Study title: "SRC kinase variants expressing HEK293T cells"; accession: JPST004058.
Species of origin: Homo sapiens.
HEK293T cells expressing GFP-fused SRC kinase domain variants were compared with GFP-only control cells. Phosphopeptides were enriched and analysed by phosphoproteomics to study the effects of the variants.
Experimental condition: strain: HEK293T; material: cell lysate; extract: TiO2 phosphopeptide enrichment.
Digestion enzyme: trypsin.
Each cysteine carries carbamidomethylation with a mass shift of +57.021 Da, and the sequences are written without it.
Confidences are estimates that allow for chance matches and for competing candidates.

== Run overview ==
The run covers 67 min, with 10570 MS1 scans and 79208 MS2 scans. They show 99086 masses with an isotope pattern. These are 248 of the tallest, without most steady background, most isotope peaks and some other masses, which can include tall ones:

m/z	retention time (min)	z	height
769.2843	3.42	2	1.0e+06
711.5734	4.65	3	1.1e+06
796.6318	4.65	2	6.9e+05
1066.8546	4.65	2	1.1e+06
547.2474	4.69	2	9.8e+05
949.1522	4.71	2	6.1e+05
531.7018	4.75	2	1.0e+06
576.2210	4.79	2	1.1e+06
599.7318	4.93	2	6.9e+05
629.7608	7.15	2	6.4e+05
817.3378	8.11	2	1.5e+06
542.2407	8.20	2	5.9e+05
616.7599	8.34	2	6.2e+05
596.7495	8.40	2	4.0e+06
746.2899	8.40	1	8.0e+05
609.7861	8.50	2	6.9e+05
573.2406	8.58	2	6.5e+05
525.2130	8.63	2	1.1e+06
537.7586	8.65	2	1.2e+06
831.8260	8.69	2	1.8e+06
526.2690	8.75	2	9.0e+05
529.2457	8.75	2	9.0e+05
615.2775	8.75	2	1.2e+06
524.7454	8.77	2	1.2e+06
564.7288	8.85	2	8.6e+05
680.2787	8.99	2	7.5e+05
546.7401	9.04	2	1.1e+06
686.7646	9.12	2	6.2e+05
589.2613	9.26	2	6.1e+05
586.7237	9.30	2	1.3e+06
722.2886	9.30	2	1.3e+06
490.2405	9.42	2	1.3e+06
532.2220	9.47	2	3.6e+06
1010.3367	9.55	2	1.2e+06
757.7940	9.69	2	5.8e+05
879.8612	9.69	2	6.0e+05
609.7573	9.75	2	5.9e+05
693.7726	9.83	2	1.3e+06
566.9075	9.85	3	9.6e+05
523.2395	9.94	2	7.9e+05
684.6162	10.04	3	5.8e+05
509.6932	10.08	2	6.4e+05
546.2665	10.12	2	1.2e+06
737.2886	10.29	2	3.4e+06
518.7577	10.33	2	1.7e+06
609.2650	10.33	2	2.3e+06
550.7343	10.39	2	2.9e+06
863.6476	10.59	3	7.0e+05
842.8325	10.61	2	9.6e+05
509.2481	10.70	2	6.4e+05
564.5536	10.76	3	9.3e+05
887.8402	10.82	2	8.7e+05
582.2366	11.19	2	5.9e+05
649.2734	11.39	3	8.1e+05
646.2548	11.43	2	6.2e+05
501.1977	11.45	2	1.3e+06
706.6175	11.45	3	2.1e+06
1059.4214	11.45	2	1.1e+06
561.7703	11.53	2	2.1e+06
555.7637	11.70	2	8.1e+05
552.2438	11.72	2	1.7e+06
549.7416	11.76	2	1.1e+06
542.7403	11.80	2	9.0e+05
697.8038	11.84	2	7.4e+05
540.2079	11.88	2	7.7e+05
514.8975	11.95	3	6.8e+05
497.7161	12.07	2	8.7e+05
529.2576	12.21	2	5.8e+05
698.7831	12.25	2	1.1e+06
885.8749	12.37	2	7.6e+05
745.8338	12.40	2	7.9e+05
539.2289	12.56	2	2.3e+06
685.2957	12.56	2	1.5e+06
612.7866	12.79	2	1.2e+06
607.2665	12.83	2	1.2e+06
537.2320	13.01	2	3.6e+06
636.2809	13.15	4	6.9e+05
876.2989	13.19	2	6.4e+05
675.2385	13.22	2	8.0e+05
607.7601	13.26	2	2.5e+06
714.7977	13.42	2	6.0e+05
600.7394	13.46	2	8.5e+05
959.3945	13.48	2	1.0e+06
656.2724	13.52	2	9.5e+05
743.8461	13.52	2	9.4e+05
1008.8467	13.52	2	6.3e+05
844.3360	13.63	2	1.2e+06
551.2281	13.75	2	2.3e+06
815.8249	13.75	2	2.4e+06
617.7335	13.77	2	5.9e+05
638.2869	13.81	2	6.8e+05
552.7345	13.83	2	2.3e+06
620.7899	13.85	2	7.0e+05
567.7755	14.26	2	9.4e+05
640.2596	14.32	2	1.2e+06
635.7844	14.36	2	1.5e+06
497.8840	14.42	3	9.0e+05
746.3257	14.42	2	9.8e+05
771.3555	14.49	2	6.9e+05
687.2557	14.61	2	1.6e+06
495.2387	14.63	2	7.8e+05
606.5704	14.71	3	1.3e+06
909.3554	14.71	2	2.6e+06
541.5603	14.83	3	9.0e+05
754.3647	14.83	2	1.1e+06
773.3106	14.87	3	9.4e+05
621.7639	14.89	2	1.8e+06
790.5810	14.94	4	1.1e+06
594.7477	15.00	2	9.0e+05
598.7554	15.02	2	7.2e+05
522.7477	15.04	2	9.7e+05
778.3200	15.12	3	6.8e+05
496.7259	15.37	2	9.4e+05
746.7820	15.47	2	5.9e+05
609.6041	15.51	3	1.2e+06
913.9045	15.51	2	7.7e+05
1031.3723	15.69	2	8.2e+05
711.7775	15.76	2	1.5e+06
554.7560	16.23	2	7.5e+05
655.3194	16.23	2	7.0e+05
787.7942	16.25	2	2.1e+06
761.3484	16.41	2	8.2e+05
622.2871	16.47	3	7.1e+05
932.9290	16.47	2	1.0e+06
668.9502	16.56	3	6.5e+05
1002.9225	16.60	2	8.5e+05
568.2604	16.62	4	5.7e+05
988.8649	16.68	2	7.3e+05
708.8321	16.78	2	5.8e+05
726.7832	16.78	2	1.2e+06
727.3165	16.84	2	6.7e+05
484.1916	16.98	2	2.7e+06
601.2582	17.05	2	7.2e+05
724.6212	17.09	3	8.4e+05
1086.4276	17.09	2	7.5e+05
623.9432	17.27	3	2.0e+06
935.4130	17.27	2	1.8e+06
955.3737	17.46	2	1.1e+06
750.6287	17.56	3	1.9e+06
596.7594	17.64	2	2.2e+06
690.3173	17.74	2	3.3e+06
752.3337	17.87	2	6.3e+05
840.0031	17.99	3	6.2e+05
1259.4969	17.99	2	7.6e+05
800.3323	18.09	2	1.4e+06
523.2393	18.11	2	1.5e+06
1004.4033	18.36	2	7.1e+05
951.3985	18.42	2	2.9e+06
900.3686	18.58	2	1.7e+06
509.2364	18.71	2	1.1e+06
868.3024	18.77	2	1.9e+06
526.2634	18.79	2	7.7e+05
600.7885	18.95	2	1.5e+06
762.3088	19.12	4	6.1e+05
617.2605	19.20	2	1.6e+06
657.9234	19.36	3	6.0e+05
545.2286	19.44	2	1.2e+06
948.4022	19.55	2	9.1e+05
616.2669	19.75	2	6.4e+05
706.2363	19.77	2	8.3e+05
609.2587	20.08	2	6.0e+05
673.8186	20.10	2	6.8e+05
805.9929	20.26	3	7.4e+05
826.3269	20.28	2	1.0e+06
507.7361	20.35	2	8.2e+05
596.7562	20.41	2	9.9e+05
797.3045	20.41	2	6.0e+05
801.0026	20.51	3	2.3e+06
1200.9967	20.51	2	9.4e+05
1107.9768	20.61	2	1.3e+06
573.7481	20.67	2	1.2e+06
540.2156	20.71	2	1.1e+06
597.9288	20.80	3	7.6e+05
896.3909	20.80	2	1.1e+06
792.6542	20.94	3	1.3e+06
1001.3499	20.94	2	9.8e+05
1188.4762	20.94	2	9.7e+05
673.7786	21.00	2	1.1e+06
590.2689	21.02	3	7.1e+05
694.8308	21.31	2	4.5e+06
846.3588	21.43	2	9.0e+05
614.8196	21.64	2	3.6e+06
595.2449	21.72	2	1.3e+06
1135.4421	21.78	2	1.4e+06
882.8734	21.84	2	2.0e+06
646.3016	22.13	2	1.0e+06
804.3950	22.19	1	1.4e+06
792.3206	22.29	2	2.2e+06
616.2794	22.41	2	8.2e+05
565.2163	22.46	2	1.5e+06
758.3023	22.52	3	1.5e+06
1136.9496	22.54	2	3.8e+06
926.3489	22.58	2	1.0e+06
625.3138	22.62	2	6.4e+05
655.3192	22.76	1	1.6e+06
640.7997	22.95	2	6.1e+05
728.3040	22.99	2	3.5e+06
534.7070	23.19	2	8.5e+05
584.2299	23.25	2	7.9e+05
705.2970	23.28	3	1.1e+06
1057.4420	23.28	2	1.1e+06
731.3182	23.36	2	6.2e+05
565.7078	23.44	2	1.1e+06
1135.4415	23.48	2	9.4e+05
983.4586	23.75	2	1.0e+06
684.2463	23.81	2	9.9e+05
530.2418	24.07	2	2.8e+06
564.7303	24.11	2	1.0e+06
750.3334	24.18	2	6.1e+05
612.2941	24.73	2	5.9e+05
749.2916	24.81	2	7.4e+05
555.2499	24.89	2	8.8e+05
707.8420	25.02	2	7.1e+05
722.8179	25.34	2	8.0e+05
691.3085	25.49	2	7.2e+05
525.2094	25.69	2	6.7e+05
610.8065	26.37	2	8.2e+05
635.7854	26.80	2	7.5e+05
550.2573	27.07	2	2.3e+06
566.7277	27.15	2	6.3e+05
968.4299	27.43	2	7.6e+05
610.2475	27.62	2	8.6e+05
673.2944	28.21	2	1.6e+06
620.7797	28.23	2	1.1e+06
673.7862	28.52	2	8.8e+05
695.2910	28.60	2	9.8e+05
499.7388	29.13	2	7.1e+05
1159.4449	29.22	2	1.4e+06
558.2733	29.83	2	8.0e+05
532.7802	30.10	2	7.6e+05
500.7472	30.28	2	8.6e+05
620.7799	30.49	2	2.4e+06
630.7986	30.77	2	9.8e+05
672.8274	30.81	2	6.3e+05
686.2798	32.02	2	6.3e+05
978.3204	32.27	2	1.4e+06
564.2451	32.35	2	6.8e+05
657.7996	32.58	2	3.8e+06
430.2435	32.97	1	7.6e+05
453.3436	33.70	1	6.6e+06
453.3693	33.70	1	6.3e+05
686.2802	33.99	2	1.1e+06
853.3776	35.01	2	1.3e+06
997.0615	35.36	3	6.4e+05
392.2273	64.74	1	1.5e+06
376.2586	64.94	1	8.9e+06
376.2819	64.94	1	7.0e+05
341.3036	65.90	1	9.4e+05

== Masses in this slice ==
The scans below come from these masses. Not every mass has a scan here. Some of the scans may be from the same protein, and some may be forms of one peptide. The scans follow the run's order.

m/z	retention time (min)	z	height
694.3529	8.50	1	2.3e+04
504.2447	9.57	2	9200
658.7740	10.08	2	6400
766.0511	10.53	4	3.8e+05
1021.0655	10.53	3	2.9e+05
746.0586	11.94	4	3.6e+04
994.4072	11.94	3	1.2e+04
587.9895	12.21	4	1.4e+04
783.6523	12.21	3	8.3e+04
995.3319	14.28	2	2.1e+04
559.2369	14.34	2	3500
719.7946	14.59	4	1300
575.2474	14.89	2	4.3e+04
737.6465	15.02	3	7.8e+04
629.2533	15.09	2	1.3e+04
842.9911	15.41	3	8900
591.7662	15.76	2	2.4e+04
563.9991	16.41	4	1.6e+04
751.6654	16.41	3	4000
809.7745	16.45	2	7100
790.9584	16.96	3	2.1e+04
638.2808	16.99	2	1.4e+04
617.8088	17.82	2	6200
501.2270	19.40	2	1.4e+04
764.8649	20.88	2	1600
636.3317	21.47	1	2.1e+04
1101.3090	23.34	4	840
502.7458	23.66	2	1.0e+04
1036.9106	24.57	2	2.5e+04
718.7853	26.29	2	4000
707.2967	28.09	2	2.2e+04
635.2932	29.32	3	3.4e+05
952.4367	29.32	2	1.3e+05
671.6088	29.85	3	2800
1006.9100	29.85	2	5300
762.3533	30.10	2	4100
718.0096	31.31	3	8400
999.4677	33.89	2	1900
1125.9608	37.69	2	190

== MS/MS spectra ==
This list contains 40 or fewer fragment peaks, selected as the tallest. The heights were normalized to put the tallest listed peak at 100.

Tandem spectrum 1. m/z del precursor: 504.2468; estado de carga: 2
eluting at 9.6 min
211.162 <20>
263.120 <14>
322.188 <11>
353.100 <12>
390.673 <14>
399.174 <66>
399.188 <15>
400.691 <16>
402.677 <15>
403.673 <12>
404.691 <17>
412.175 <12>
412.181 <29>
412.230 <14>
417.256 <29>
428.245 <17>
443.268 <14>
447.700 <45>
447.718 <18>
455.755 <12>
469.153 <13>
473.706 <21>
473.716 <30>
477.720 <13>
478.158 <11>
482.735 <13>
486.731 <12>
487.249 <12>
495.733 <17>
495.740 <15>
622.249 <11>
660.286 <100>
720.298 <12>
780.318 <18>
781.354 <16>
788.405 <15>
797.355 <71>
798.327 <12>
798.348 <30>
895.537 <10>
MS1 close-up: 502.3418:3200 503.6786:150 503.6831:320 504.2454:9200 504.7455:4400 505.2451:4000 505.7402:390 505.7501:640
Top hit: LPHY(ph)NKR
Confidence: very high
Not ruled out: -
Source protein: Histone H2B type F-S (H2BC12L, P57053)
Fragment ions: 399.174 (y5 2+); 417.256 (y3); 447.700 (y6 2+); 495.733 (precursor-NH3 2+); 660.286 (y4); 780.318 (y5-NH3); 797.355 (y5)

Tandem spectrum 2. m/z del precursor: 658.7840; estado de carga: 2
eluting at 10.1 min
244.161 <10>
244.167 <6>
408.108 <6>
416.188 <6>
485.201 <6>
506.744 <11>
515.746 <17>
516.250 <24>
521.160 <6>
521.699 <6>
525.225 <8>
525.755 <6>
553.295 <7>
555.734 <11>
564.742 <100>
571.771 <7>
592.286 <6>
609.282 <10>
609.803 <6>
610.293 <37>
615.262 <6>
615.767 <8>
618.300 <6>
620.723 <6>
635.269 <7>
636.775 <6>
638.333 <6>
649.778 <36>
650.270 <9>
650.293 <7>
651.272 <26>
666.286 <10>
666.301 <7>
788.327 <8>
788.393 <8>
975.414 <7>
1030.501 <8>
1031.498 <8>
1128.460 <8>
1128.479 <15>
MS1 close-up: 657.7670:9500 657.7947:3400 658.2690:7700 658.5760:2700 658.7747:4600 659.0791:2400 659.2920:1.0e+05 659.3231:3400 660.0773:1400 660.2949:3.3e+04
Top hit: STPENHPET(ph)PK
Confidence: very high
Not ruled out: -
Source protein: Nipped-B-like protein (NIPBL, Q6KC79)
Fragment ions: 244.167 (y2); 515.746 (y9-H3PO4 2+); 553.295 (y5-H3PO4); 555.734 (y9-H2O 2+); 564.742 (y9 2+); 609.803 (precursor-H3PO4 2+); 615.262 (y10 2+); 615.767 (y10 2+ 13C); 649.778 (precursor-H2O 2+); 650.270 (precursor-NH3 2+); 651.272 (y5); 666.286 (b6); 788.327 (y6); 975.414 (b9-H3PO4); 1030.501 (y9-H3PO4); 1031.498 (y9-H3PO4 13C); 1128.479 (y9)

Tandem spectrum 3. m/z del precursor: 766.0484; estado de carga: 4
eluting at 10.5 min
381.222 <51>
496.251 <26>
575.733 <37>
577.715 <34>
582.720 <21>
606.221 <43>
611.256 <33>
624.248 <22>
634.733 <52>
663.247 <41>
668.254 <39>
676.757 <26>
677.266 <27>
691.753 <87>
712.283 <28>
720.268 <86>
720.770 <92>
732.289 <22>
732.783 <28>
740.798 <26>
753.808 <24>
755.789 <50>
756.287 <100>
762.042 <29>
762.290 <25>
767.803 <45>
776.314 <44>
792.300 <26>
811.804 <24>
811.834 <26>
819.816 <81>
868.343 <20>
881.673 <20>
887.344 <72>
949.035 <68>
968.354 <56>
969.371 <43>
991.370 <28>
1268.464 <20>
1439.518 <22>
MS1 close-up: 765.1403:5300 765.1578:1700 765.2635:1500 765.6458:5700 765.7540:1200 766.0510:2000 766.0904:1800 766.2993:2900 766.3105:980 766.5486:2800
Top hit: TDNAGDQHGGGGGGGGGAGAAGGGGGGENY(ph)DDPHK
Confidence: very high
Not ruled out: -
Source protein: Heterogeneous nuclear ribonucleoprotein L (HNRNPL, P14866)
Fragment ions: 381.222 (y3); 496.251 (y4); 577.715 (y9 2+); 582.720 (b14-NH3 2+); 606.221 (y10 2+); 634.733 (y11 2+); 663.247 (y12 2+); 668.254 (b17-NH3 2+); 676.757 (b17 2+); 691.753 (y13 2+); 712.283 (b18 2+); 720.268 (y14 2+); 720.770 (y14 2+ 13C); 732.289 (b19-NH3 2+); 740.798 (b19 2+); 755.789 (y15 2+); 767.803 (b20-NH3 2+); 776.314 (b20 2+); 811.834 (b21 2+); 819.816 (y17 2+); 868.343 (y30 3+); 887.344 (y31 3+); 949.035 (y33 3+); 968.354 (y7); 969.371 (y22 2+); 1268.464 (y11); 1439.518 (y14)

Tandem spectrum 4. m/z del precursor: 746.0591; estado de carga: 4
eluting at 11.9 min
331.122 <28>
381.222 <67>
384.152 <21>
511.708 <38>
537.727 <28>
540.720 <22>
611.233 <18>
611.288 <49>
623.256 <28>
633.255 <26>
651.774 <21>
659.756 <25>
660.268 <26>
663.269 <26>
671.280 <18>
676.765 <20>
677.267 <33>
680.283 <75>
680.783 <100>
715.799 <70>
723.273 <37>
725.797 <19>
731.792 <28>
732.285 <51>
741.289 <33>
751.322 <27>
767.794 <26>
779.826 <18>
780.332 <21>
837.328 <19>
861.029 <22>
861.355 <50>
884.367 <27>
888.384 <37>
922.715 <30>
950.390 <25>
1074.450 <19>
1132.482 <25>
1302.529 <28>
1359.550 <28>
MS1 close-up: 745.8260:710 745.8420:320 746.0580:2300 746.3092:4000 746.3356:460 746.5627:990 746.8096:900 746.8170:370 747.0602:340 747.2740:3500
Compared with scan 3, this peptide measures about 79.96 Da lighter. Recurring here: scan 3's b17 2+ and y3. Shifted by that mass, divided by the ion's charge: that scan's y7 to 888.384, y9 2+ to 537.727, y12 2+ to 623.256, y13 2+ to 651.774, y14 to 1359.550.
Top hit: TDNAGDQHGGGGGGGGGAGAAGGGGGGENYDDPHK
Confidence: high
Not ruled out: -
Source protein: Heterogeneous nuclear ribonucleoprotein L (HNRNPL, P14866)
Fragment ions: 331.122 (b3); 381.222 (y3); 384.152 (b4-H2O); 537.727 (y9 2+); 611.233 (b15-NH3 2+); 611.288 (y5); 623.256 (y12 2+); 651.774 (y13 2+); 671.280 (y14-H2O 2+); 676.765 (b17 2+); 677.267 (b17 2+ 13C); 680.283 (y14 2+); 680.783 (y14 2+ 13C); 715.799 (y15 2+); 731.792 (b19-H2O 2+); 732.285 (b19-NH3 2+); 751.322 (y16 2+); 767.794 (b20-NH3 2+); 779.826 (y17 2+); 780.332 (y17 2+ 13C); 884.367 (y32 3+); 888.384 (y7); 1074.450 (y9); 1302.529 (y13); 1359.550 (y14)

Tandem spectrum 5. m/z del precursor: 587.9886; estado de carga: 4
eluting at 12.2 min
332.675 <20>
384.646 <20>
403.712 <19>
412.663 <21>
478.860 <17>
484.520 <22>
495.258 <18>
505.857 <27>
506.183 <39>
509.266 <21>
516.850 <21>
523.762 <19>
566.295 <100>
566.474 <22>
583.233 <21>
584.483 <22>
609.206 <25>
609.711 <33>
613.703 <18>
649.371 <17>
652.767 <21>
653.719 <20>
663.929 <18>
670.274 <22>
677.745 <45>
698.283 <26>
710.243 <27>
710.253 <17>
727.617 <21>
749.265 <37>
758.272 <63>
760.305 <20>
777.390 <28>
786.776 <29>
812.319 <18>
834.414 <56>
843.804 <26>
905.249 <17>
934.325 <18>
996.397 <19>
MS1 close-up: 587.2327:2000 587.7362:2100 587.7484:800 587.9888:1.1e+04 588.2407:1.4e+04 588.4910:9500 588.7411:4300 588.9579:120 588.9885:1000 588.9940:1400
Top hit: APKPDGPGGGPGGSHM(ox)GGNY(ph)GDDR
Confidence: high
Not ruled out: -
Source protein: RNA-binding protein FUS (FUS, P35637)
Fragment ions: 495.258 (int. PKPDG); 566.295 (b6); 583.233 (int. PGGSHM(ox)); 609.206 (y10 2+); 609.711 (y10 2+ 13C); 727.617 (y22 3+); 749.265 (y14-H2O 2+); 758.272 (y14 2+); 777.390 (b9); 786.776 (y15 2+); 834.414 (b10); 843.804 (y17 2+)

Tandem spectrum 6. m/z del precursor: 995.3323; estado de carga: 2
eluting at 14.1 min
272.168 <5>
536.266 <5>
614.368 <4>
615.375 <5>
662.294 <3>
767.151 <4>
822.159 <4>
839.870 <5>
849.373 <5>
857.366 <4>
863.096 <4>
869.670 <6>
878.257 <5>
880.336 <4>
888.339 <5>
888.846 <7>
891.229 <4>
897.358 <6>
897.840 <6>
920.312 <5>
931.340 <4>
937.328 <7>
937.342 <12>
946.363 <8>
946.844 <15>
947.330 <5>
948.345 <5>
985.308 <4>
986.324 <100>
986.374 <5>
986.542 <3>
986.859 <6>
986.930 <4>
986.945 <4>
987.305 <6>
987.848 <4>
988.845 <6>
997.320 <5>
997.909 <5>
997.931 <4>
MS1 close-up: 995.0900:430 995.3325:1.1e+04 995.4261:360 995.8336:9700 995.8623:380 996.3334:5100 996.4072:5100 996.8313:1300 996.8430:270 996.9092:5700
Top hit: ENES(ph)S(ph)DS(ph)EEEVSRPR
Confidence: very low
Not ruled out: ENES(ph)S(ph)DSEEEVS(ph)RPR - very low
Source protein: Nipped-B-like protein (NIPBL, Q6KC79), if the peptide is right
Fragment ions for the leading candidate: 272.168 (y2); 614.368 (y5); 822.159 (b6); 986.324 (precursor-H2O 2+)

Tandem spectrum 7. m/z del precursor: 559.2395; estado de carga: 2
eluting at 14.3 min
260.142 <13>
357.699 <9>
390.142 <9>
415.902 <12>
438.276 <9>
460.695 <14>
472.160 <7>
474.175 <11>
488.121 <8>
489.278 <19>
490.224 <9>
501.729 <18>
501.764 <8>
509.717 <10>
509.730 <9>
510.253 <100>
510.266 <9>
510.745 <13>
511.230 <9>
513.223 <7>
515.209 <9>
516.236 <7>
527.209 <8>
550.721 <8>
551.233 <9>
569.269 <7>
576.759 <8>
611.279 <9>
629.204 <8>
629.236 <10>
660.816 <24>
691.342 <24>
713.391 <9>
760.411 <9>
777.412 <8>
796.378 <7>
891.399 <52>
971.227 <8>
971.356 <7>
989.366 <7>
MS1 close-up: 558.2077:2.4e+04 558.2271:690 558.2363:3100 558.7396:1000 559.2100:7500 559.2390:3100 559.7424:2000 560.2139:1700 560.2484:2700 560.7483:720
Top hit: KMS(ph)SDGLGSR
Confidence: high
Not ruled out: -
Source protein: Forkhead box protein M1 (FOXM1, Q08050)
Fragment ions: 260.142 (b2); 489.278 (y5); 510.253 (precursor-H3PO4 2+); 550.721 (precursor-NH3 2+); 629.204 (b5); 691.342 (y7); 891.399 (y9-H3PO4); 971.356 (y9-H2O); 989.366 (y9)

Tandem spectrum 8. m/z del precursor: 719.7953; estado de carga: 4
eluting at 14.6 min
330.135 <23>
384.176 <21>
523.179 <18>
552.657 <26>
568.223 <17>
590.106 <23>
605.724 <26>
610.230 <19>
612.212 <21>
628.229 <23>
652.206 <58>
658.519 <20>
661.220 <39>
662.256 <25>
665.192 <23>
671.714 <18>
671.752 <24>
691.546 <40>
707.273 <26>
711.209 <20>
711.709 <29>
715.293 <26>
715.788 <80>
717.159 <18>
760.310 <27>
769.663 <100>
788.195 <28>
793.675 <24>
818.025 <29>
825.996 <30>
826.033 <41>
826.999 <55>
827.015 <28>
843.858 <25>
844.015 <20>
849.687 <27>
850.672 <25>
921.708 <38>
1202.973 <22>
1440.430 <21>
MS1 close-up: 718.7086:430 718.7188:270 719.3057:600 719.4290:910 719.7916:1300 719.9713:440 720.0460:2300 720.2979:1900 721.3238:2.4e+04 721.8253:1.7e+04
Top hit: NNTAAETEDDES(ph)DGEDRGGGTSGSLRR
Confidence: very low
Not ruled out: NNTAAETEDDESDGEDRGGGTSGS(ph)LRR - very low; NNTAAETEDDESDGEDRGGGTS(ph)GSLRR - very low; NNTAAETEDDESDGEDRGGGT(ph)SGSLRR - very low
Source protein: Nipped-B-like protein (NIPBL, Q6KC79), if the peptide is right
Fragment ions for the leading candidate: 330.135 (b3); 715.293 (precursor-H2O 4+); 825.996 (y23 3+); 843.858 (y16 2+); 1202.973 (y22 2+)

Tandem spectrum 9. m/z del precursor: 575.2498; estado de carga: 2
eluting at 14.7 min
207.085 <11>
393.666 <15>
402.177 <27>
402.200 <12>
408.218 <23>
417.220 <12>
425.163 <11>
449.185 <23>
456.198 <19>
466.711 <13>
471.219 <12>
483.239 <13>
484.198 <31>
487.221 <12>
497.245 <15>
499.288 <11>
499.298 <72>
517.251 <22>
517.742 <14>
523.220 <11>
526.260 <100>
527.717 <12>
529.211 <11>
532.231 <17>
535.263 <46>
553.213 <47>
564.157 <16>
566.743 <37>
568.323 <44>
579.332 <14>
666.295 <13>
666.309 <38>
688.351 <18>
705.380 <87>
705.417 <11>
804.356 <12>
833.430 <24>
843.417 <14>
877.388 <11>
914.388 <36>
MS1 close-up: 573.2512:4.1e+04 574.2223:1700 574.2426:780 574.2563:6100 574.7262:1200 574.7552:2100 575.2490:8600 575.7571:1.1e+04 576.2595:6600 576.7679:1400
Top hit: SMQHS(ph)PNLR
Confidence: very high
Not ruled out: -
Source protein: Nebulette (NEBL, O76041)
Fragment ions: 393.666 (y6-NH3 2+); 402.177 (y6 2+); 417.220 (y7-H3PO4 2+); 484.198 (b4); 499.298 (y4); 523.220 (y8-NH3 2+); 526.260 (precursor-H3PO4 2+); 553.213 (b5-H3PO4); 566.743 (precursor-NH3 2+); 568.323 (y5-H3PO4); 666.295 (y5); 705.380 (y6-H3PO4); 833.430 (y7-H3PO4); 877.388 (b8-H3PO4); 914.388 (y7-NH3)

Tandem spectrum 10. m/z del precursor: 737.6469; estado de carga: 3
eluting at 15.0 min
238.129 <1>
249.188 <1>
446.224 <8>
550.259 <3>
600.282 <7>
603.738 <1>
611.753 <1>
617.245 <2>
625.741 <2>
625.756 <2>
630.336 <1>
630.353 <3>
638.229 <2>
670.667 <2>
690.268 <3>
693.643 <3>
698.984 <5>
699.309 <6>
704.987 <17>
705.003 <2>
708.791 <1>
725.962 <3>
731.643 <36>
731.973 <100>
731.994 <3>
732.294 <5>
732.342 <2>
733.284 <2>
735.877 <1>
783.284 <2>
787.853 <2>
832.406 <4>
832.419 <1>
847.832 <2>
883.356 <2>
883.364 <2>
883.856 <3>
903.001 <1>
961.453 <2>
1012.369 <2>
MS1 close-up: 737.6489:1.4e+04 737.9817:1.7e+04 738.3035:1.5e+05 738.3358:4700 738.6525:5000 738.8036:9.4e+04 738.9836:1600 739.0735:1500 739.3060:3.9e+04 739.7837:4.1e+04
Top hit: QRGS(ph)ETGSETHESDLAPSDK
Confidence: moderate
Not ruled out: QRGSETGS(ph)ETHESDLAPSDK - very low; QRGSET(ph)GSETHESDLAPSDK - very low
Source protein: Protein PRRC2A (PRRC2A, P48634)
Fragment ions for the leading candidate: 446.224 (y4); 600.282 (y11 2+); 625.741 (b11 2+); 630.353 (y6); 638.229 (b5); 690.268 (b12 2+); 699.309 (y13-H2O 2+); 704.987 (precursor-H3PO4 3+); 731.643 (precursor-H2O 3+); 731.973 (precursor-NH3 3+); 832.406 (y8); 847.832 (b15 2+); 883.356 (b16 2+); 883.856 (b16 2+ 13C); 961.453 (y9); 1012.369 (b9)

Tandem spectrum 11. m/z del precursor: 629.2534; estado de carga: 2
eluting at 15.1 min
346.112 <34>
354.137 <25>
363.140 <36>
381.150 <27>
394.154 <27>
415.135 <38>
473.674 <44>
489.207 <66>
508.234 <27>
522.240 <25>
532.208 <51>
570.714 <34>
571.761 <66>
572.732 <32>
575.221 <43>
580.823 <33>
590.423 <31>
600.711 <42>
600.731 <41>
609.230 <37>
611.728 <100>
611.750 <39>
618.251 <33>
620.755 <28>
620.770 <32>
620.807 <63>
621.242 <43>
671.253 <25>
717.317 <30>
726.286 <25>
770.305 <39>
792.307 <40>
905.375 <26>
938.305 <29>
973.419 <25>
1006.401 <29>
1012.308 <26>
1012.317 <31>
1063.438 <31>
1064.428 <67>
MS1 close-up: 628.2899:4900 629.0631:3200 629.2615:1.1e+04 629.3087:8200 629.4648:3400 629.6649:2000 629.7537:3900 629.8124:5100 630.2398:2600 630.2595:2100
Top hit: GHGECVEY(ph)VK
Confidence: very high
Not ruled out: -
Source protein: Histone deacetylase 3 (HDAC3, O15379)
Fragment ions: 363.140 (b4-H2O); 381.150 (b4); 489.207 (y3); 532.208 (y8 2+); 600.731 (y9 2+); 618.251 (y4); 717.317 (y5); 1012.317 (b8)

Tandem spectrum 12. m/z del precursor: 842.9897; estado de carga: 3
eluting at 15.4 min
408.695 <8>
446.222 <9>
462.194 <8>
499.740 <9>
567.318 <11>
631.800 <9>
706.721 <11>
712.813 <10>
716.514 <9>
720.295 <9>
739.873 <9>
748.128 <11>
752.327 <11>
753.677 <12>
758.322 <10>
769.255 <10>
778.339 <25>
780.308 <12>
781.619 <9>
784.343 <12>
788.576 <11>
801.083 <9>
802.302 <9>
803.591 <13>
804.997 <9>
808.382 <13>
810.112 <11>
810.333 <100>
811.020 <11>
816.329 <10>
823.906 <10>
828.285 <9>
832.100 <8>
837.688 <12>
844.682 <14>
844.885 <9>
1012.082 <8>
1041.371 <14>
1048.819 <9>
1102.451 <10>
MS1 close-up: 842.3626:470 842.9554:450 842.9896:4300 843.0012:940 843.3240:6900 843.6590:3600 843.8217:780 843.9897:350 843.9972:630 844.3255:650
Top hit: RQRGS(ph)ETGS(ph)ETHES(ph)DLAPSDK
Confidence: very low
Not ruled out: RQRGS(ph)ETGSET(ph)HES(ph)DLAPSDK - very low; RQRGSETGS(ph)ET(ph)HES(ph)DLAPSDK - very low; RQRGS(ph)ET(ph)GSETHES(ph)DLAPSDK - very low
Source protein: Protein PRRC2A (PRRC2A, P48634), if the peptide is right
Fragment ions for the leading candidate: 446.222 (y4); 567.318 (b5-H3PO4); 810.333 (precursor-H3PO4 3+); 1041.371 (b17 2+)

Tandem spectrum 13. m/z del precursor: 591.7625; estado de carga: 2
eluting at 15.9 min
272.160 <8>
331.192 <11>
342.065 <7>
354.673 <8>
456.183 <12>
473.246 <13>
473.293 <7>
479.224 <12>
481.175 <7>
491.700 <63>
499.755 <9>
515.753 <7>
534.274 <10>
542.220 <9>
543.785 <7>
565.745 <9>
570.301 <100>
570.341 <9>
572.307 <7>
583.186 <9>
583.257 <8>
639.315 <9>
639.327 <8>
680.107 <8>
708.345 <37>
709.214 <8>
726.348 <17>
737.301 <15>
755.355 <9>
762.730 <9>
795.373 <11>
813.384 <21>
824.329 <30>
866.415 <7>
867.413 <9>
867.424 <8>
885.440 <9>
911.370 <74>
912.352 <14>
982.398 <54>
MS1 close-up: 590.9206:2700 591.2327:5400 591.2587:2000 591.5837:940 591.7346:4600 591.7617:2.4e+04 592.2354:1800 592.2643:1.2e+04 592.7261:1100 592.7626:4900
Top hit: SLASSS(ph)PPGSGR
Confidence: very high
Not ruled out: -
Source protein: Liprin-alpha-1 (PPFIA1, Q13136)
Fragment ions: 272.160 (b3); 456.183 (y9 2+); 473.246 (y5); 491.700 (y10 2+); 570.301 (y6); 639.315 (y7-H3PO4); 726.348 (y8-H3PO4); 737.301 (y7); 813.384 (y9-H3PO4); 824.329 (y8); 911.370 (y9); 982.398 (y10)

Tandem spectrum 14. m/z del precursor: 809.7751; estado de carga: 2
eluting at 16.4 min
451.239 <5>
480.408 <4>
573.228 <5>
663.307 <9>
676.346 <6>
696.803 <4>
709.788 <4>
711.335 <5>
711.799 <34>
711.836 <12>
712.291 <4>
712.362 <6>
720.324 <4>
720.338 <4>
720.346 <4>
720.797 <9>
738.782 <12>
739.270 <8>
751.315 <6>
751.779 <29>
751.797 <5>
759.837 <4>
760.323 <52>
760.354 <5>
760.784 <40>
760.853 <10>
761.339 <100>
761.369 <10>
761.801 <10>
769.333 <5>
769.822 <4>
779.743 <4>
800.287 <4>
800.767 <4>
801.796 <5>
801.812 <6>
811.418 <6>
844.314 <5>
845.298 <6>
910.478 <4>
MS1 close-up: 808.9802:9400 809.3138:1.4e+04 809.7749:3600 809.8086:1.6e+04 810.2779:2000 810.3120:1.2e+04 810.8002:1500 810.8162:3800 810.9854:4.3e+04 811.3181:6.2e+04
Top hit: GRECS(ph)PTS(ph)S(ph)LER
Confidence: very low
Not ruled out: GRECS(ph)PT(ph)SS(ph)LER - very low; GRECS(ph)PT(ph)S(ph)SLER - very low
Source protein: PHD and RING finger domain-containing protein 1 (PHRF1, Q9P1Y6), if the peptide is right
Fragment ions for the leading candidate: 760.784 (precursor-H3PO4 2+); 800.767 (precursor-H2O 2+)

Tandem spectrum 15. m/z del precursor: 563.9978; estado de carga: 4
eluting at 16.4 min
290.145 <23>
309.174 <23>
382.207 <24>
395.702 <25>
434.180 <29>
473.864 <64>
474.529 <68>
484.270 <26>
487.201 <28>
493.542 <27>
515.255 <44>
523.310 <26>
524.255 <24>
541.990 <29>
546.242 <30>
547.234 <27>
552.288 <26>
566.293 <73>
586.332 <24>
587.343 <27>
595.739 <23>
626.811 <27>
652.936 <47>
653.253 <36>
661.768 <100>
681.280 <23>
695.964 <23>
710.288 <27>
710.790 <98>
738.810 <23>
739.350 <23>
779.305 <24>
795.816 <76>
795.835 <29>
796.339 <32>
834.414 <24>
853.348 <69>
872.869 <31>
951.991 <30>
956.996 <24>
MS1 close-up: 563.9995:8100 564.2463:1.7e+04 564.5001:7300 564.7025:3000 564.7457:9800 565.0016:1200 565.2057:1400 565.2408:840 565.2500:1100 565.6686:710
Against scan 5, the neutral mass is about 95.96 Da lighter. Recurring here: scan 5's b6 and b10. Shifted by that mass, divided by the ion's charge: that scan's y14 2+ to 710.288, y15 2+ to 738.810, y17 2+ to 795.816.
Top hit: APKPDGPGGGPGGSHMGGNYGDDR
Confidence: high
Not ruled out: -
Source protein: RNA-binding protein FUS (FUS, P35637)
Fragment ions: 290.145 (y2); 473.864 (y14 3+); 546.242 (y23 4+); 566.293 (b6); 595.739 (y11-H2O 2+); 652.936 (y21 3+); 653.253 (y13-NH3 2+); 661.768 (y13 2+); 710.288 (y14 2+); 738.810 (y15 2+); 779.305 (y7-NH3); 795.816 (y17 2+); 834.414 (b10); 853.348 (y8); 872.869 (y19 2+)

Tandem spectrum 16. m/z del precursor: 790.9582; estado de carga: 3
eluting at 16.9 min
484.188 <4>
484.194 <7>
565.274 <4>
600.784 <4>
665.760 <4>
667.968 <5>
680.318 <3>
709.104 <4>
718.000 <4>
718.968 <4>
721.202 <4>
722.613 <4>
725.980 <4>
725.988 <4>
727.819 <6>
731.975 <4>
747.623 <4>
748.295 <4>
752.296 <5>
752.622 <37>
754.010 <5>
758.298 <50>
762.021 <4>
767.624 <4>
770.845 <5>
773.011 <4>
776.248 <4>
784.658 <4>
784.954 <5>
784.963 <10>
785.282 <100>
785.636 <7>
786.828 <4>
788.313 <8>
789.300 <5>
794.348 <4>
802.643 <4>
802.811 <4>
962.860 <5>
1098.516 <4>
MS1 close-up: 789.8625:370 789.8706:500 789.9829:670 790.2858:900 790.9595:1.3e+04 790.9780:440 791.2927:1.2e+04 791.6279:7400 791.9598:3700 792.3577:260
Top hit: unknown

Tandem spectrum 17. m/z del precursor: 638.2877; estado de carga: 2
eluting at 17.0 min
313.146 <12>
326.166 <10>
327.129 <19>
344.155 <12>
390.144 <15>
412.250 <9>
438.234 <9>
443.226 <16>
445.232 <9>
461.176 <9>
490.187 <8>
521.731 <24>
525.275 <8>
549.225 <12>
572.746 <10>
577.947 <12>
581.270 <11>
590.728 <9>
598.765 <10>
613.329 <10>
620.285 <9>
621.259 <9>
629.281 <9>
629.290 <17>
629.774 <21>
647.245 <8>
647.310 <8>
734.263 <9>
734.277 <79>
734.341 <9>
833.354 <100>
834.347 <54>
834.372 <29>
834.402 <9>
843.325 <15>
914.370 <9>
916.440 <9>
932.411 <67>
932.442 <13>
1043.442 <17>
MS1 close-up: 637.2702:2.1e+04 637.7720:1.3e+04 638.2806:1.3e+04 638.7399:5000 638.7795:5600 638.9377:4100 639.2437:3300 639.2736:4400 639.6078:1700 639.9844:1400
Top hit: NTQVVSDAAY(ph)K
Confidence: very high
Not ruled out: -
Source protein: Nebulette (NEBL, O76041)
Fragment ions: 327.129 (b3-NH3); 344.155 (b3); 390.144 (y2); 443.226 (b4); 461.176 (y3); 521.731 (y9-H2O 2+); 525.275 (b5-NH3); 572.746 (y10-NH3 2+); 581.270 (y10 2+); 629.281 (precursor-H2O 2+); 629.774 (precursor-NH3 2+); 647.245 (y5); 734.277 (y6); 833.354 (y7); 932.411 (y8); 1043.442 (y9-NH3)

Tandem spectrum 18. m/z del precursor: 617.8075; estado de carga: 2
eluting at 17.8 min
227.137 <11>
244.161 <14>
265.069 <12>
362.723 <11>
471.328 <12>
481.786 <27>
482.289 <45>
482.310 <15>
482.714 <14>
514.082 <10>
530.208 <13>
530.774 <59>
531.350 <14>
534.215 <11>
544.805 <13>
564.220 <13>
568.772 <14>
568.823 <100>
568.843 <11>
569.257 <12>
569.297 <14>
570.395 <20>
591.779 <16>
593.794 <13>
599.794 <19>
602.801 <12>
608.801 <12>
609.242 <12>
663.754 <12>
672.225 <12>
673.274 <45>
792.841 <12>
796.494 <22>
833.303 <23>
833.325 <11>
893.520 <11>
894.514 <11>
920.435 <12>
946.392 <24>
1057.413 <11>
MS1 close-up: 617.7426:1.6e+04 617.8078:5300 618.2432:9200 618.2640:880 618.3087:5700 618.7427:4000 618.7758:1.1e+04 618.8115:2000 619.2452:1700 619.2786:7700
Top hit: SSPS(ph)PEVVKPK
Confidence: very high
Not ruled out: -
Source protein: Probable JmjC domain-containing histone demethylation protein 2C (JMJD1C, Q15652)
Fragment ions: 227.137 (y2-NH3); 244.161 (y2); 471.328 (y4); 481.786 (y9-H3PO4 2+); 530.774 (y9 2+); 568.823 (precursor-H3PO4 2+); 570.395 (y5); 608.801 (precursor-H2O 2+); 796.494 (y7)

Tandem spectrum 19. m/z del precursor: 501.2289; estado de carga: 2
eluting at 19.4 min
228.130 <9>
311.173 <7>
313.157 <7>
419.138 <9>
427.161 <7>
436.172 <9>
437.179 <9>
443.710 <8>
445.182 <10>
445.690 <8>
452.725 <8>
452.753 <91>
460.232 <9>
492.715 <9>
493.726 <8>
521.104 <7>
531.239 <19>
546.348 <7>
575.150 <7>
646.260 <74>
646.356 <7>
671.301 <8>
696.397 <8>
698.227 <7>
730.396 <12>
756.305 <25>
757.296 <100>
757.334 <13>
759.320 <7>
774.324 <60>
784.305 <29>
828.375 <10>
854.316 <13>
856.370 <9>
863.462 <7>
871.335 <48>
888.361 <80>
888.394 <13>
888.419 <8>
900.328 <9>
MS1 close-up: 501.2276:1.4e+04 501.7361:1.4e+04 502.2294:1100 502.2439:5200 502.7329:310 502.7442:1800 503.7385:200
Top hit: INQDY(ph)IR
Confidence: high
Not ruled out: -
Source protein: S1 RNA-binding domain-containing protein 1 (SRBD1, Q8N5C6)
Fragment ions: 228.130 (b2); 436.172 (y6-NH3 2+); 492.715 (precursor-NH3 2+); 531.239 (y3); 646.260 (y4); 756.305 (y5-H2O); 757.296 (y5-NH3); 774.324 (y5); 871.335 (y6-NH3); 888.361 (y6)

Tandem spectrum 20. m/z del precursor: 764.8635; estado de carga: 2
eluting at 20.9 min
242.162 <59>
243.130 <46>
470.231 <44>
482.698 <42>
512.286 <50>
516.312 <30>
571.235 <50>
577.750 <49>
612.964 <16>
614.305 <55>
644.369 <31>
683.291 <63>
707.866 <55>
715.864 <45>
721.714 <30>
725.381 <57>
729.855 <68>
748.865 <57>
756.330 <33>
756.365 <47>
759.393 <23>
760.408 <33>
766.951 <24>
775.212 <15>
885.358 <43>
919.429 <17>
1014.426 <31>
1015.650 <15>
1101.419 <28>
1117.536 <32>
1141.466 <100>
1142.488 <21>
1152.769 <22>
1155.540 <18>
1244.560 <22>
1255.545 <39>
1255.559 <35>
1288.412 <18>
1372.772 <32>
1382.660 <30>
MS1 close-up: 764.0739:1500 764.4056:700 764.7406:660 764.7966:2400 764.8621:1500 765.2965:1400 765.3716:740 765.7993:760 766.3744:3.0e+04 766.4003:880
Top hit: RQEY(ph)LDQQLQK
Confidence: very high
Not ruled out: -
Source protein: Kinesin-like protein KIF13B (KIF13B, Q9NQT8)
Fragment ions: 516.312 (y4); 571.235 (b8 2+); 644.369 (y5); 683.291 (b10-NH3 2+); 715.864 (precursor-H3PO4 2+); 759.393 (y6); 885.358 (b6); 1141.466 (b8); 1244.560 (y9)

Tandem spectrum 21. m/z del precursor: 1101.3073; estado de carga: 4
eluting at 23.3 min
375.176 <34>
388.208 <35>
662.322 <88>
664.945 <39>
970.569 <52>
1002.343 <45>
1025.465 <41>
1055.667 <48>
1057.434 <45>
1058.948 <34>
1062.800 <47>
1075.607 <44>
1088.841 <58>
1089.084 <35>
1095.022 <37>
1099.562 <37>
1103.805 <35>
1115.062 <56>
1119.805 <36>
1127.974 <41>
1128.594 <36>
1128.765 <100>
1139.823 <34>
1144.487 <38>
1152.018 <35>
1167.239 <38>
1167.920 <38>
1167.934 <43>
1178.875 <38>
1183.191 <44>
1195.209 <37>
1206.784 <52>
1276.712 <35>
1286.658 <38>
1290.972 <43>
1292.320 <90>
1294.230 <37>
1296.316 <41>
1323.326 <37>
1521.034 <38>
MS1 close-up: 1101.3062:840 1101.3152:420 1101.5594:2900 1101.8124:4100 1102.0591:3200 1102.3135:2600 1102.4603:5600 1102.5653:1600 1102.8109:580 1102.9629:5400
Top hit: no peptide assigned

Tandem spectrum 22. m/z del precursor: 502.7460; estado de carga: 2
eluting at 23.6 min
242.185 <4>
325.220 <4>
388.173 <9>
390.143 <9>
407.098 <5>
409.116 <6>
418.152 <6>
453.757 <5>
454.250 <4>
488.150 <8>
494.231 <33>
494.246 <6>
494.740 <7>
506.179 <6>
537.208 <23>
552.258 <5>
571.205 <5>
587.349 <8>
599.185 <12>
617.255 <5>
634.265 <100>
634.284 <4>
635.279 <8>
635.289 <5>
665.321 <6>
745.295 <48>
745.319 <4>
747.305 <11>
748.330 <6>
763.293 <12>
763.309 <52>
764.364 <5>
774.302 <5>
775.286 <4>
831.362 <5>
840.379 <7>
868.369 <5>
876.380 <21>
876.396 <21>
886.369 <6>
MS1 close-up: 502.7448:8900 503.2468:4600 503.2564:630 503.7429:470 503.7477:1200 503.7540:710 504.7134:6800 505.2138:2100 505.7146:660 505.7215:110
Top hit: KIEPFY(ph)K
Confidence: very high
Not ruled out: -
Source protein: Transducin beta-like protein 3 (TBL3, Q12788)
Fragment ions: 242.185 (b2); 390.143 (y2); 453.757 (precursor-H3PO4 2+); 494.231 (precursor-NH3 2+); 537.208 (y3); 634.265 (y4); 745.295 (y5-H2O); 763.309 (y5); 840.379 (b6-H2O); 876.396 (y6)

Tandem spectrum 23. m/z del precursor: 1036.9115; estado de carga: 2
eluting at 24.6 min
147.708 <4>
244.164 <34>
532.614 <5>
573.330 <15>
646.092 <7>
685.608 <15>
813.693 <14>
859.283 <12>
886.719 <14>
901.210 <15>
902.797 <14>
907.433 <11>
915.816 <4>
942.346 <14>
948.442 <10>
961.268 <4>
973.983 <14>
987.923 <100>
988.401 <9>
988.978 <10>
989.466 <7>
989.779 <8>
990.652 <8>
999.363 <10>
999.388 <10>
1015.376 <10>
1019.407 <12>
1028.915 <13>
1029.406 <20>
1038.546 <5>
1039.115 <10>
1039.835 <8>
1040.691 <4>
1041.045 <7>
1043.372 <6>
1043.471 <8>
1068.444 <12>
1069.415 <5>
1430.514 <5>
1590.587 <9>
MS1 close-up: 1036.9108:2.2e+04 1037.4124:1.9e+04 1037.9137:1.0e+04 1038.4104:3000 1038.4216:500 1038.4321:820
Top hit: T(ph)ASETRSEGS(ph)EYEEIPK
Confidence: very low
Not ruled out: T(ph)ASETRSEGSEY(ph)EEIPK - very low; TAS(ph)ETRSEGS(ph)EYEEIPK - very low; TAS(ph)ETRSEGSEY(ph)EEIPK - very low
Source protein: Protein PRRC2A (PRRC2A, P48634), if the peptide is right
Fragment ions for the leading candidate: 244.164 (y2); 907.433 (y7); 942.346 (b8); 987.923 (precursor-H3PO4 2+); 999.388 (b9)

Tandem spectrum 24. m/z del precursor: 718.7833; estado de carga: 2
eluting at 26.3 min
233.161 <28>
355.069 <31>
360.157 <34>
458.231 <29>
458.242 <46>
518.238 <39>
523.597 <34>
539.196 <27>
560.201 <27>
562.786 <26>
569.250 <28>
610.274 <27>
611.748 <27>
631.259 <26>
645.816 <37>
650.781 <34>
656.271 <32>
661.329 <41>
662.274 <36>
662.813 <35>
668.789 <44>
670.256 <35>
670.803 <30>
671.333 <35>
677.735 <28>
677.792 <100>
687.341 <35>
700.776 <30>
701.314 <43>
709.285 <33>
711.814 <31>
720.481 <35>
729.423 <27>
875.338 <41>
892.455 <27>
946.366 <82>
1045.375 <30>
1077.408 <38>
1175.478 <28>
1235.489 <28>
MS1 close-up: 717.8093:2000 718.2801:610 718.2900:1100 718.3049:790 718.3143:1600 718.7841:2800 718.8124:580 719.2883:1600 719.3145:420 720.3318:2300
Top hit: MVEMADGY(ph)AVDR
Confidence: moderate
Not ruled out: -
Source protein: Heterogeneous nuclear ribonucleoprotein L (HNRNPL, P14866), if the peptide is right
Fragment ions: 360.157 (b3); 539.196 (y9 2+); 875.338 (y7); 946.366 (y8); 1077.408 (y9)

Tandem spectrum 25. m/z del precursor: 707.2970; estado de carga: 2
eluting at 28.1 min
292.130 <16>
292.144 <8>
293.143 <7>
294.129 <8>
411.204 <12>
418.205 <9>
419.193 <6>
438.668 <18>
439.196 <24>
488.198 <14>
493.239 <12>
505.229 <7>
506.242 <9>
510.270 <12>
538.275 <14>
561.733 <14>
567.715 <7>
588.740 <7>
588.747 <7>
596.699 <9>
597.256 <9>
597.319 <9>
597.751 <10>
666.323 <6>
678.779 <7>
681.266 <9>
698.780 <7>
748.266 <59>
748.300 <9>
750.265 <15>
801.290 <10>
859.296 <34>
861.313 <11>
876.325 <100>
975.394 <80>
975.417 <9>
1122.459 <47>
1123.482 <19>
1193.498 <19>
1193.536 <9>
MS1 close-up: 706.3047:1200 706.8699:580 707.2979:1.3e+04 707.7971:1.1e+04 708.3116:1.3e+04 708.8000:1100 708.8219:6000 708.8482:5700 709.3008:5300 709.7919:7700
Top hit: GYAFVQY(ph)SNER
Confidence: very high
Not ruled out: -
Source protein: RNA-binding protein Raly (RALY, Q9UKM9)
Fragment ions: 292.130 (b3); 411.204 (a4); 418.205 (y3); 438.668 (y6 2+); 439.196 (b4); 488.198 (y7 2+); 505.229 (y4); 510.270 (a5); 538.275 (b5); 561.733 (y8 2+); 588.740 (y9-NH3 2+); 597.256 (y9 2+); 666.323 (b6); 678.779 (y10 2+); 698.780 (precursor-NH3 2+); 748.266 (y5); 859.296 (y6-NH3); 876.325 (y6); 975.394 (y7); 1122.459 (y8); 1193.498 (y9)

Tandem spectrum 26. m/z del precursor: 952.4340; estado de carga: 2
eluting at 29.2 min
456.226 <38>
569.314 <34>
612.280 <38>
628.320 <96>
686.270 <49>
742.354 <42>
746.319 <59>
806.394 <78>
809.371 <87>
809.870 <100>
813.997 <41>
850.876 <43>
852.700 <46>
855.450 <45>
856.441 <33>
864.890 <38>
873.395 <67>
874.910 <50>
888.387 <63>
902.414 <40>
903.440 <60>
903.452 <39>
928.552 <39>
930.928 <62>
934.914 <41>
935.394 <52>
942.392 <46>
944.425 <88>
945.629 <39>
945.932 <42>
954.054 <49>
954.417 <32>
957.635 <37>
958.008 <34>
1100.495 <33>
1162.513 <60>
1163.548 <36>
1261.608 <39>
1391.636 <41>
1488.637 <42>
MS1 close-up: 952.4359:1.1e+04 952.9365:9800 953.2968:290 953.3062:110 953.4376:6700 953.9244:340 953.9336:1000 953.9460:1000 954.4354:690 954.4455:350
Top hit: TGQPMINLY(ph)TDRETGK
Confidence: high
Not ruled out: -
Source protein: RNA-binding protein FUS (FUS, P35637)
Fragment ions: 456.226 (int. PMIN); 569.314 (int. PMINL); 628.320 (b6); 742.354 (b7); 806.394 (y7); 809.371 (y13 2+); 809.870 (y13 2+ 13C); 850.876 (b14 2+); 855.450 (b8); 864.890 (y14-NH3 2+); 873.395 (y14 2+); 903.440 (precursor-H3PO4 2+); 1162.513 (y9)

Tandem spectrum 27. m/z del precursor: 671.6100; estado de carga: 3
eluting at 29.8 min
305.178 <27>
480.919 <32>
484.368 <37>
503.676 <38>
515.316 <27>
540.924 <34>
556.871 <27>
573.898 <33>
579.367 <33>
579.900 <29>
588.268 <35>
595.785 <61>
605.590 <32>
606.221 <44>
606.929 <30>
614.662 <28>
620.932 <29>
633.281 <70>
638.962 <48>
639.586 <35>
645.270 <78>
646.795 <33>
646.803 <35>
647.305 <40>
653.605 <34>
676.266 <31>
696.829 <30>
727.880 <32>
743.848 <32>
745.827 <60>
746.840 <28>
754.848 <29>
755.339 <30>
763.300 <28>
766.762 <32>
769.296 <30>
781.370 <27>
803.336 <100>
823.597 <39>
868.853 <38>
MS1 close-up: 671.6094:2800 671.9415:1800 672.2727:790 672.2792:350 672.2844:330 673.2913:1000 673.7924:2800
Top hit: EFMDTTGERS(ph)PS(ph)PLTGK
Confidence: high
Not ruled out: -
Source protein: Signal-induced proliferation-associated 1-like protein 2 (SIPA1L2, Q9P2F8)
Fragment ions: 305.178 (y3); 515.316 (y5); 595.785 (y11-H3PO4 2+); 606.221 (b5-H2O); 696.829 (y13-H3PO4 2+); 745.827 (y13 2+); 803.336 (y14 2+); 868.853 (y15 2+)

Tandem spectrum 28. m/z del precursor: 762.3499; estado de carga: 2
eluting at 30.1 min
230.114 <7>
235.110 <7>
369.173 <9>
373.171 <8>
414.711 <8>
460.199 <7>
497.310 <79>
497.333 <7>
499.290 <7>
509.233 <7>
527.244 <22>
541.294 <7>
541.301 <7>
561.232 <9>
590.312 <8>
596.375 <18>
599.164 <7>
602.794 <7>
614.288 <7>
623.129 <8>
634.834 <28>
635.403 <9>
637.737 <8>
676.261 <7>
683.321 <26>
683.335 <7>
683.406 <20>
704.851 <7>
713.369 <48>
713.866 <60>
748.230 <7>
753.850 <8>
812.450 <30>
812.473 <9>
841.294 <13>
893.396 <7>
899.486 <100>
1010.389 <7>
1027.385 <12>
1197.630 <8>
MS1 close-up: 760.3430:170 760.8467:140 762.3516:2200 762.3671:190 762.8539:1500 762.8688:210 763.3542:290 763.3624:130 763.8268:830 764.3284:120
Top hit: SAADS(ph)ISESVPVGPK
Confidence: very high
Not ruled out: -
Source protein: Ubiquitin carboxyl-terminal hydrolase 5 (USP5, P45974)
Fragment ions: 230.114 (b3); 497.310 (y5); 527.244 (b6-H3PO4); 541.301 (y11-H3PO4 2+); 596.375 (y6); 614.288 (b7-H3PO4); 683.321 (y13 2+); 683.406 (y7); 713.369 (precursor-H3PO4 2+); 713.866 (precursor-H3PO4 2+ 13C); 753.850 (precursor-NH3 2+); 812.450 (y8); 841.294 (b8); 899.486 (y9); 1027.385 (b10)

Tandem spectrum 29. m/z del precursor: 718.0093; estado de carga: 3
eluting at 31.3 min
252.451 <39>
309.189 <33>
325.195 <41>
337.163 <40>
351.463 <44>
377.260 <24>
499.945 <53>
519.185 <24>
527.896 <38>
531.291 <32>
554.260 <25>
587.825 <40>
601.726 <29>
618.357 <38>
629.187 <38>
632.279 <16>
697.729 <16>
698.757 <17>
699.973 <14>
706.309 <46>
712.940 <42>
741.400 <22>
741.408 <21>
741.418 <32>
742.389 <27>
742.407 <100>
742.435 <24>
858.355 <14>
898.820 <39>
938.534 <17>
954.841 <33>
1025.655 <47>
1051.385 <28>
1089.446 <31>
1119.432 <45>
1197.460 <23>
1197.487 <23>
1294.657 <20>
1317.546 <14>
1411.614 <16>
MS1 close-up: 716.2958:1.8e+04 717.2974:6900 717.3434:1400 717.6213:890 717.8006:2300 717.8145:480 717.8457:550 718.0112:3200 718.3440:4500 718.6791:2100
Top hit: HAQPPPIPVQNDPELY(ph)EK
Confidence: high
Not ruled out: -
Source protein: SR-related and CTD-associated factor 8 (SCAF8, Q9UPN6)
Fragment ions: 337.163 (b3); 519.185 (y3); 632.279 (y4); 706.309 (y11 2+); 741.408 (b7); 858.355 (y6); 1197.487 (y9-H2O); 1294.657 (b12); 1411.614 (y11)

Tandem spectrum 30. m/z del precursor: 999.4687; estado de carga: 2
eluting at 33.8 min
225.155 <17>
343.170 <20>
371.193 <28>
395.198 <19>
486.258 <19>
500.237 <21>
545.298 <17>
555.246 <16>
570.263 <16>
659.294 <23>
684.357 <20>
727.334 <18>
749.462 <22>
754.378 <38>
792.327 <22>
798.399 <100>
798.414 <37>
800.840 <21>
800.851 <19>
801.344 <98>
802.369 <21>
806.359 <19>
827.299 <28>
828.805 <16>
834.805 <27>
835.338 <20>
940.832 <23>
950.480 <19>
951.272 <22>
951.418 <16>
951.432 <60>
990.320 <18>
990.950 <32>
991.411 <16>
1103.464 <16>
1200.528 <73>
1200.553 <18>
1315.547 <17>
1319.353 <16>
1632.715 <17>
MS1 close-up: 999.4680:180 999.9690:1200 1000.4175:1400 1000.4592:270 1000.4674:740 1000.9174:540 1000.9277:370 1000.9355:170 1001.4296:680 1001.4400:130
Top hit: LQELEANPPSDVY(ph)LSSR
Confidence: low
Not ruled out: LQELEANPPSDVYLS(ph)SR - very low; LQELEANPPSDVYLSS(ph)R - very low
Source protein: Lysine-specific histone demethylase 1A (KDM1A, O60341)
Fragment ions for the leading candidate: 371.193 (b3); 500.237 (int. QELE); 684.357 (b6); 798.399 (b7); 950.480 (precursor-H3PO4 2+); 990.950 (precursor-NH3 2+); 1200.528 (y10); 1632.715 (b14-NH3)

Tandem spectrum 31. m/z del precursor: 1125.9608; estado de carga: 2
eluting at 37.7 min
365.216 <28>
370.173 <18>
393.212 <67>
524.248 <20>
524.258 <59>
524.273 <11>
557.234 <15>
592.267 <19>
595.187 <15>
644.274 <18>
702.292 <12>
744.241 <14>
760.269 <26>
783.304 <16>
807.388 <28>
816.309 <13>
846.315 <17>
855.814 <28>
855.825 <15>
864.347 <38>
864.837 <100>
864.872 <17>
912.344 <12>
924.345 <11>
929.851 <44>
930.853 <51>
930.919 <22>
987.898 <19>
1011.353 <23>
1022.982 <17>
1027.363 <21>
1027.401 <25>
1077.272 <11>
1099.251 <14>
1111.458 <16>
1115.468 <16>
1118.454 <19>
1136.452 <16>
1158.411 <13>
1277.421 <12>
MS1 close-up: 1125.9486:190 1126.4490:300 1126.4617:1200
Top hit: (pyro)-QPAIMPGQSY(ph)GLEDGSCSYK
Confidence: high
Not ruled out: (pyro)-QPAIMPGQS(ph)YGLEDGSCSYK - very low
Source protein: Heterogeneous nuclear ribonucleoprotein L (HNRNPL, P14866)
Fragment ions for the leading candidate: 365.216 (a4); 370.173 (int. PGQS); 393.212 (b4); 524.258 (b5); 557.234 (y4); 644.274 (y5); 816.309 (y7); 855.825 (y15-NH3 2+); 864.347 (y15 2+); 929.851 (y16 2+); 1115.468 (y10); 1118.454 (b10-H2O); 1136.452 (b10)

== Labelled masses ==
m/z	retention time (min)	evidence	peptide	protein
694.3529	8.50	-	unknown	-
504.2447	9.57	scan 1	LPHY(ph)NKR	H2BC12L
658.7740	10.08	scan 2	STPENHPET(ph)PK	NIPBL
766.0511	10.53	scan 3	TDNAGDQHGGGGGGGGGAGAAGGGGGGENY(ph)DDPHK	HNRNPL
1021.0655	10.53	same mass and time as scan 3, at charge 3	TDNAGDQHGGGGGGGGGAGAAGGGGGGENY(ph)DDPHK	HNRNPL
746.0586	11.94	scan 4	TDNAGDQHGGGGGGGGGAGAAGGGGGGENYDDPHK	HNRNPL
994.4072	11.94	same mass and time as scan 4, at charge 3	TDNAGDQHGGGGGGGGGAGAAGGGGGGENYDDPHK	HNRNPL
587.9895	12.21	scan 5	APKPDGPGGGPGGSHM(ox)GGNY(ph)GDDR	FUS
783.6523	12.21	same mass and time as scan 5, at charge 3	APKPDGPGGGPGGSHM(ox)GGNY(ph)GDDR	FUS
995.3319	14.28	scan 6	ENES(ph)S(ph)DS(ph)EEEVSRPR (only a guess)	NIPBL, if the peptide is right
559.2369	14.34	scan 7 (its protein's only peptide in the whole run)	KMS(ph)SDGLGSR	FOXM1 (rests on one peptide)
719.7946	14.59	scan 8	NNTAAETEDDES(ph)DGEDRGGGTSGSLRR (only a guess)	NIPBL, if the peptide is right
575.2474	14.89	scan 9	SMQHS(ph)PNLR	NEBL
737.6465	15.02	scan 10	QRGS(ph)ETGSETHESDLAPSDK (site uncertain)	PRRC2A
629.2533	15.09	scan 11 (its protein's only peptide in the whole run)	GHGECVEY(ph)VK	HDAC3 (rests on one peptide)
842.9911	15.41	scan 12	RQRGS(ph)ETGS(ph)ETHES(ph)DLAPSDK (only a guess)	PRRC2A, if the peptide is right
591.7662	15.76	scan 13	SLASSS(ph)PPGSGR	PPFIA1
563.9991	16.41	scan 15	APKPDGPGGGPGGSHMGGNYGDDR	FUS
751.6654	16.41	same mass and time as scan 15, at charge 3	APKPDGPGGGPGGSHMGGNYGDDR	FUS
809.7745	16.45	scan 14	GRECS(ph)PTS(ph)S(ph)LER (only a guess)	PHRF1, if the peptide is right
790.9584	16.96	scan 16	unknown	-
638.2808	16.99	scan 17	NTQVVSDAAY(ph)K	NEBL
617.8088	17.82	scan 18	SSPS(ph)PEVVKPK	JMJD1C
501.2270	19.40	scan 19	INQDY(ph)IR	SRBD1
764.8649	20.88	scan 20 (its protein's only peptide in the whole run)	RQEY(ph)LDQQLQK	KIF13B (rests on one peptide)
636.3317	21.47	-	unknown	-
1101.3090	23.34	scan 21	unknown	-
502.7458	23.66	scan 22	KIEPFY(ph)K	TBL3
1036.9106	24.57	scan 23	T(ph)ASETRSEGS(ph)EYEEIPK (only a guess)	PRRC2A, if the peptide is right
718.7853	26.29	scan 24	MVEMADGY(ph)AVDR (uncertain)	HNRNPL, if the peptide is right
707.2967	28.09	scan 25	GYAFVQY(ph)SNER	RALY
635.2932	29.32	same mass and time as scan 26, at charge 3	TGQPMINLY(ph)TDRETGK	FUS
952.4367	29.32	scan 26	TGQPMINLY(ph)TDRETGK	FUS
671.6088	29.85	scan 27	EFMDTTGERS(ph)PS(ph)PLTGK	SIPA1L2
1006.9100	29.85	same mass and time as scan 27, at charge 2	EFMDTTGERS(ph)PS(ph)PLTGK	SIPA1L2
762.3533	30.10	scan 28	SAADS(ph)ISESVPVGPK	USP5
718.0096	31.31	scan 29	HAQPPPIPVQNDPELY(ph)EK	SCAF8
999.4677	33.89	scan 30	LQELEANPPSDVY(ph)LSSR (site uncertain)	KDM1A
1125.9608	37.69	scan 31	(pyro)-QPAIMPGQSY(ph)GLEDGSCSYK (site uncertain)	HNRNPL

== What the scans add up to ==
- Scans 3, 4 and 31: 2 peptides of Heterogeneous nuclear ribonucleoprotein L (HNRNPL, P14866). These scans cover residues 63-97 and 456-475 of its 589 residues. Scan 24 may belong here too.
- Scans 5, 15 and 26: 2 peptides of RNA-binding protein FUS (FUS, P35637). These scans cover residues 317-332 and 449-472 of its 526 residues.
- Scans 9 and 17: 2 peptides of Nebulette (NEBL, O76041). These scans cover residues 812-822 and 949-957 of its 1014 residues.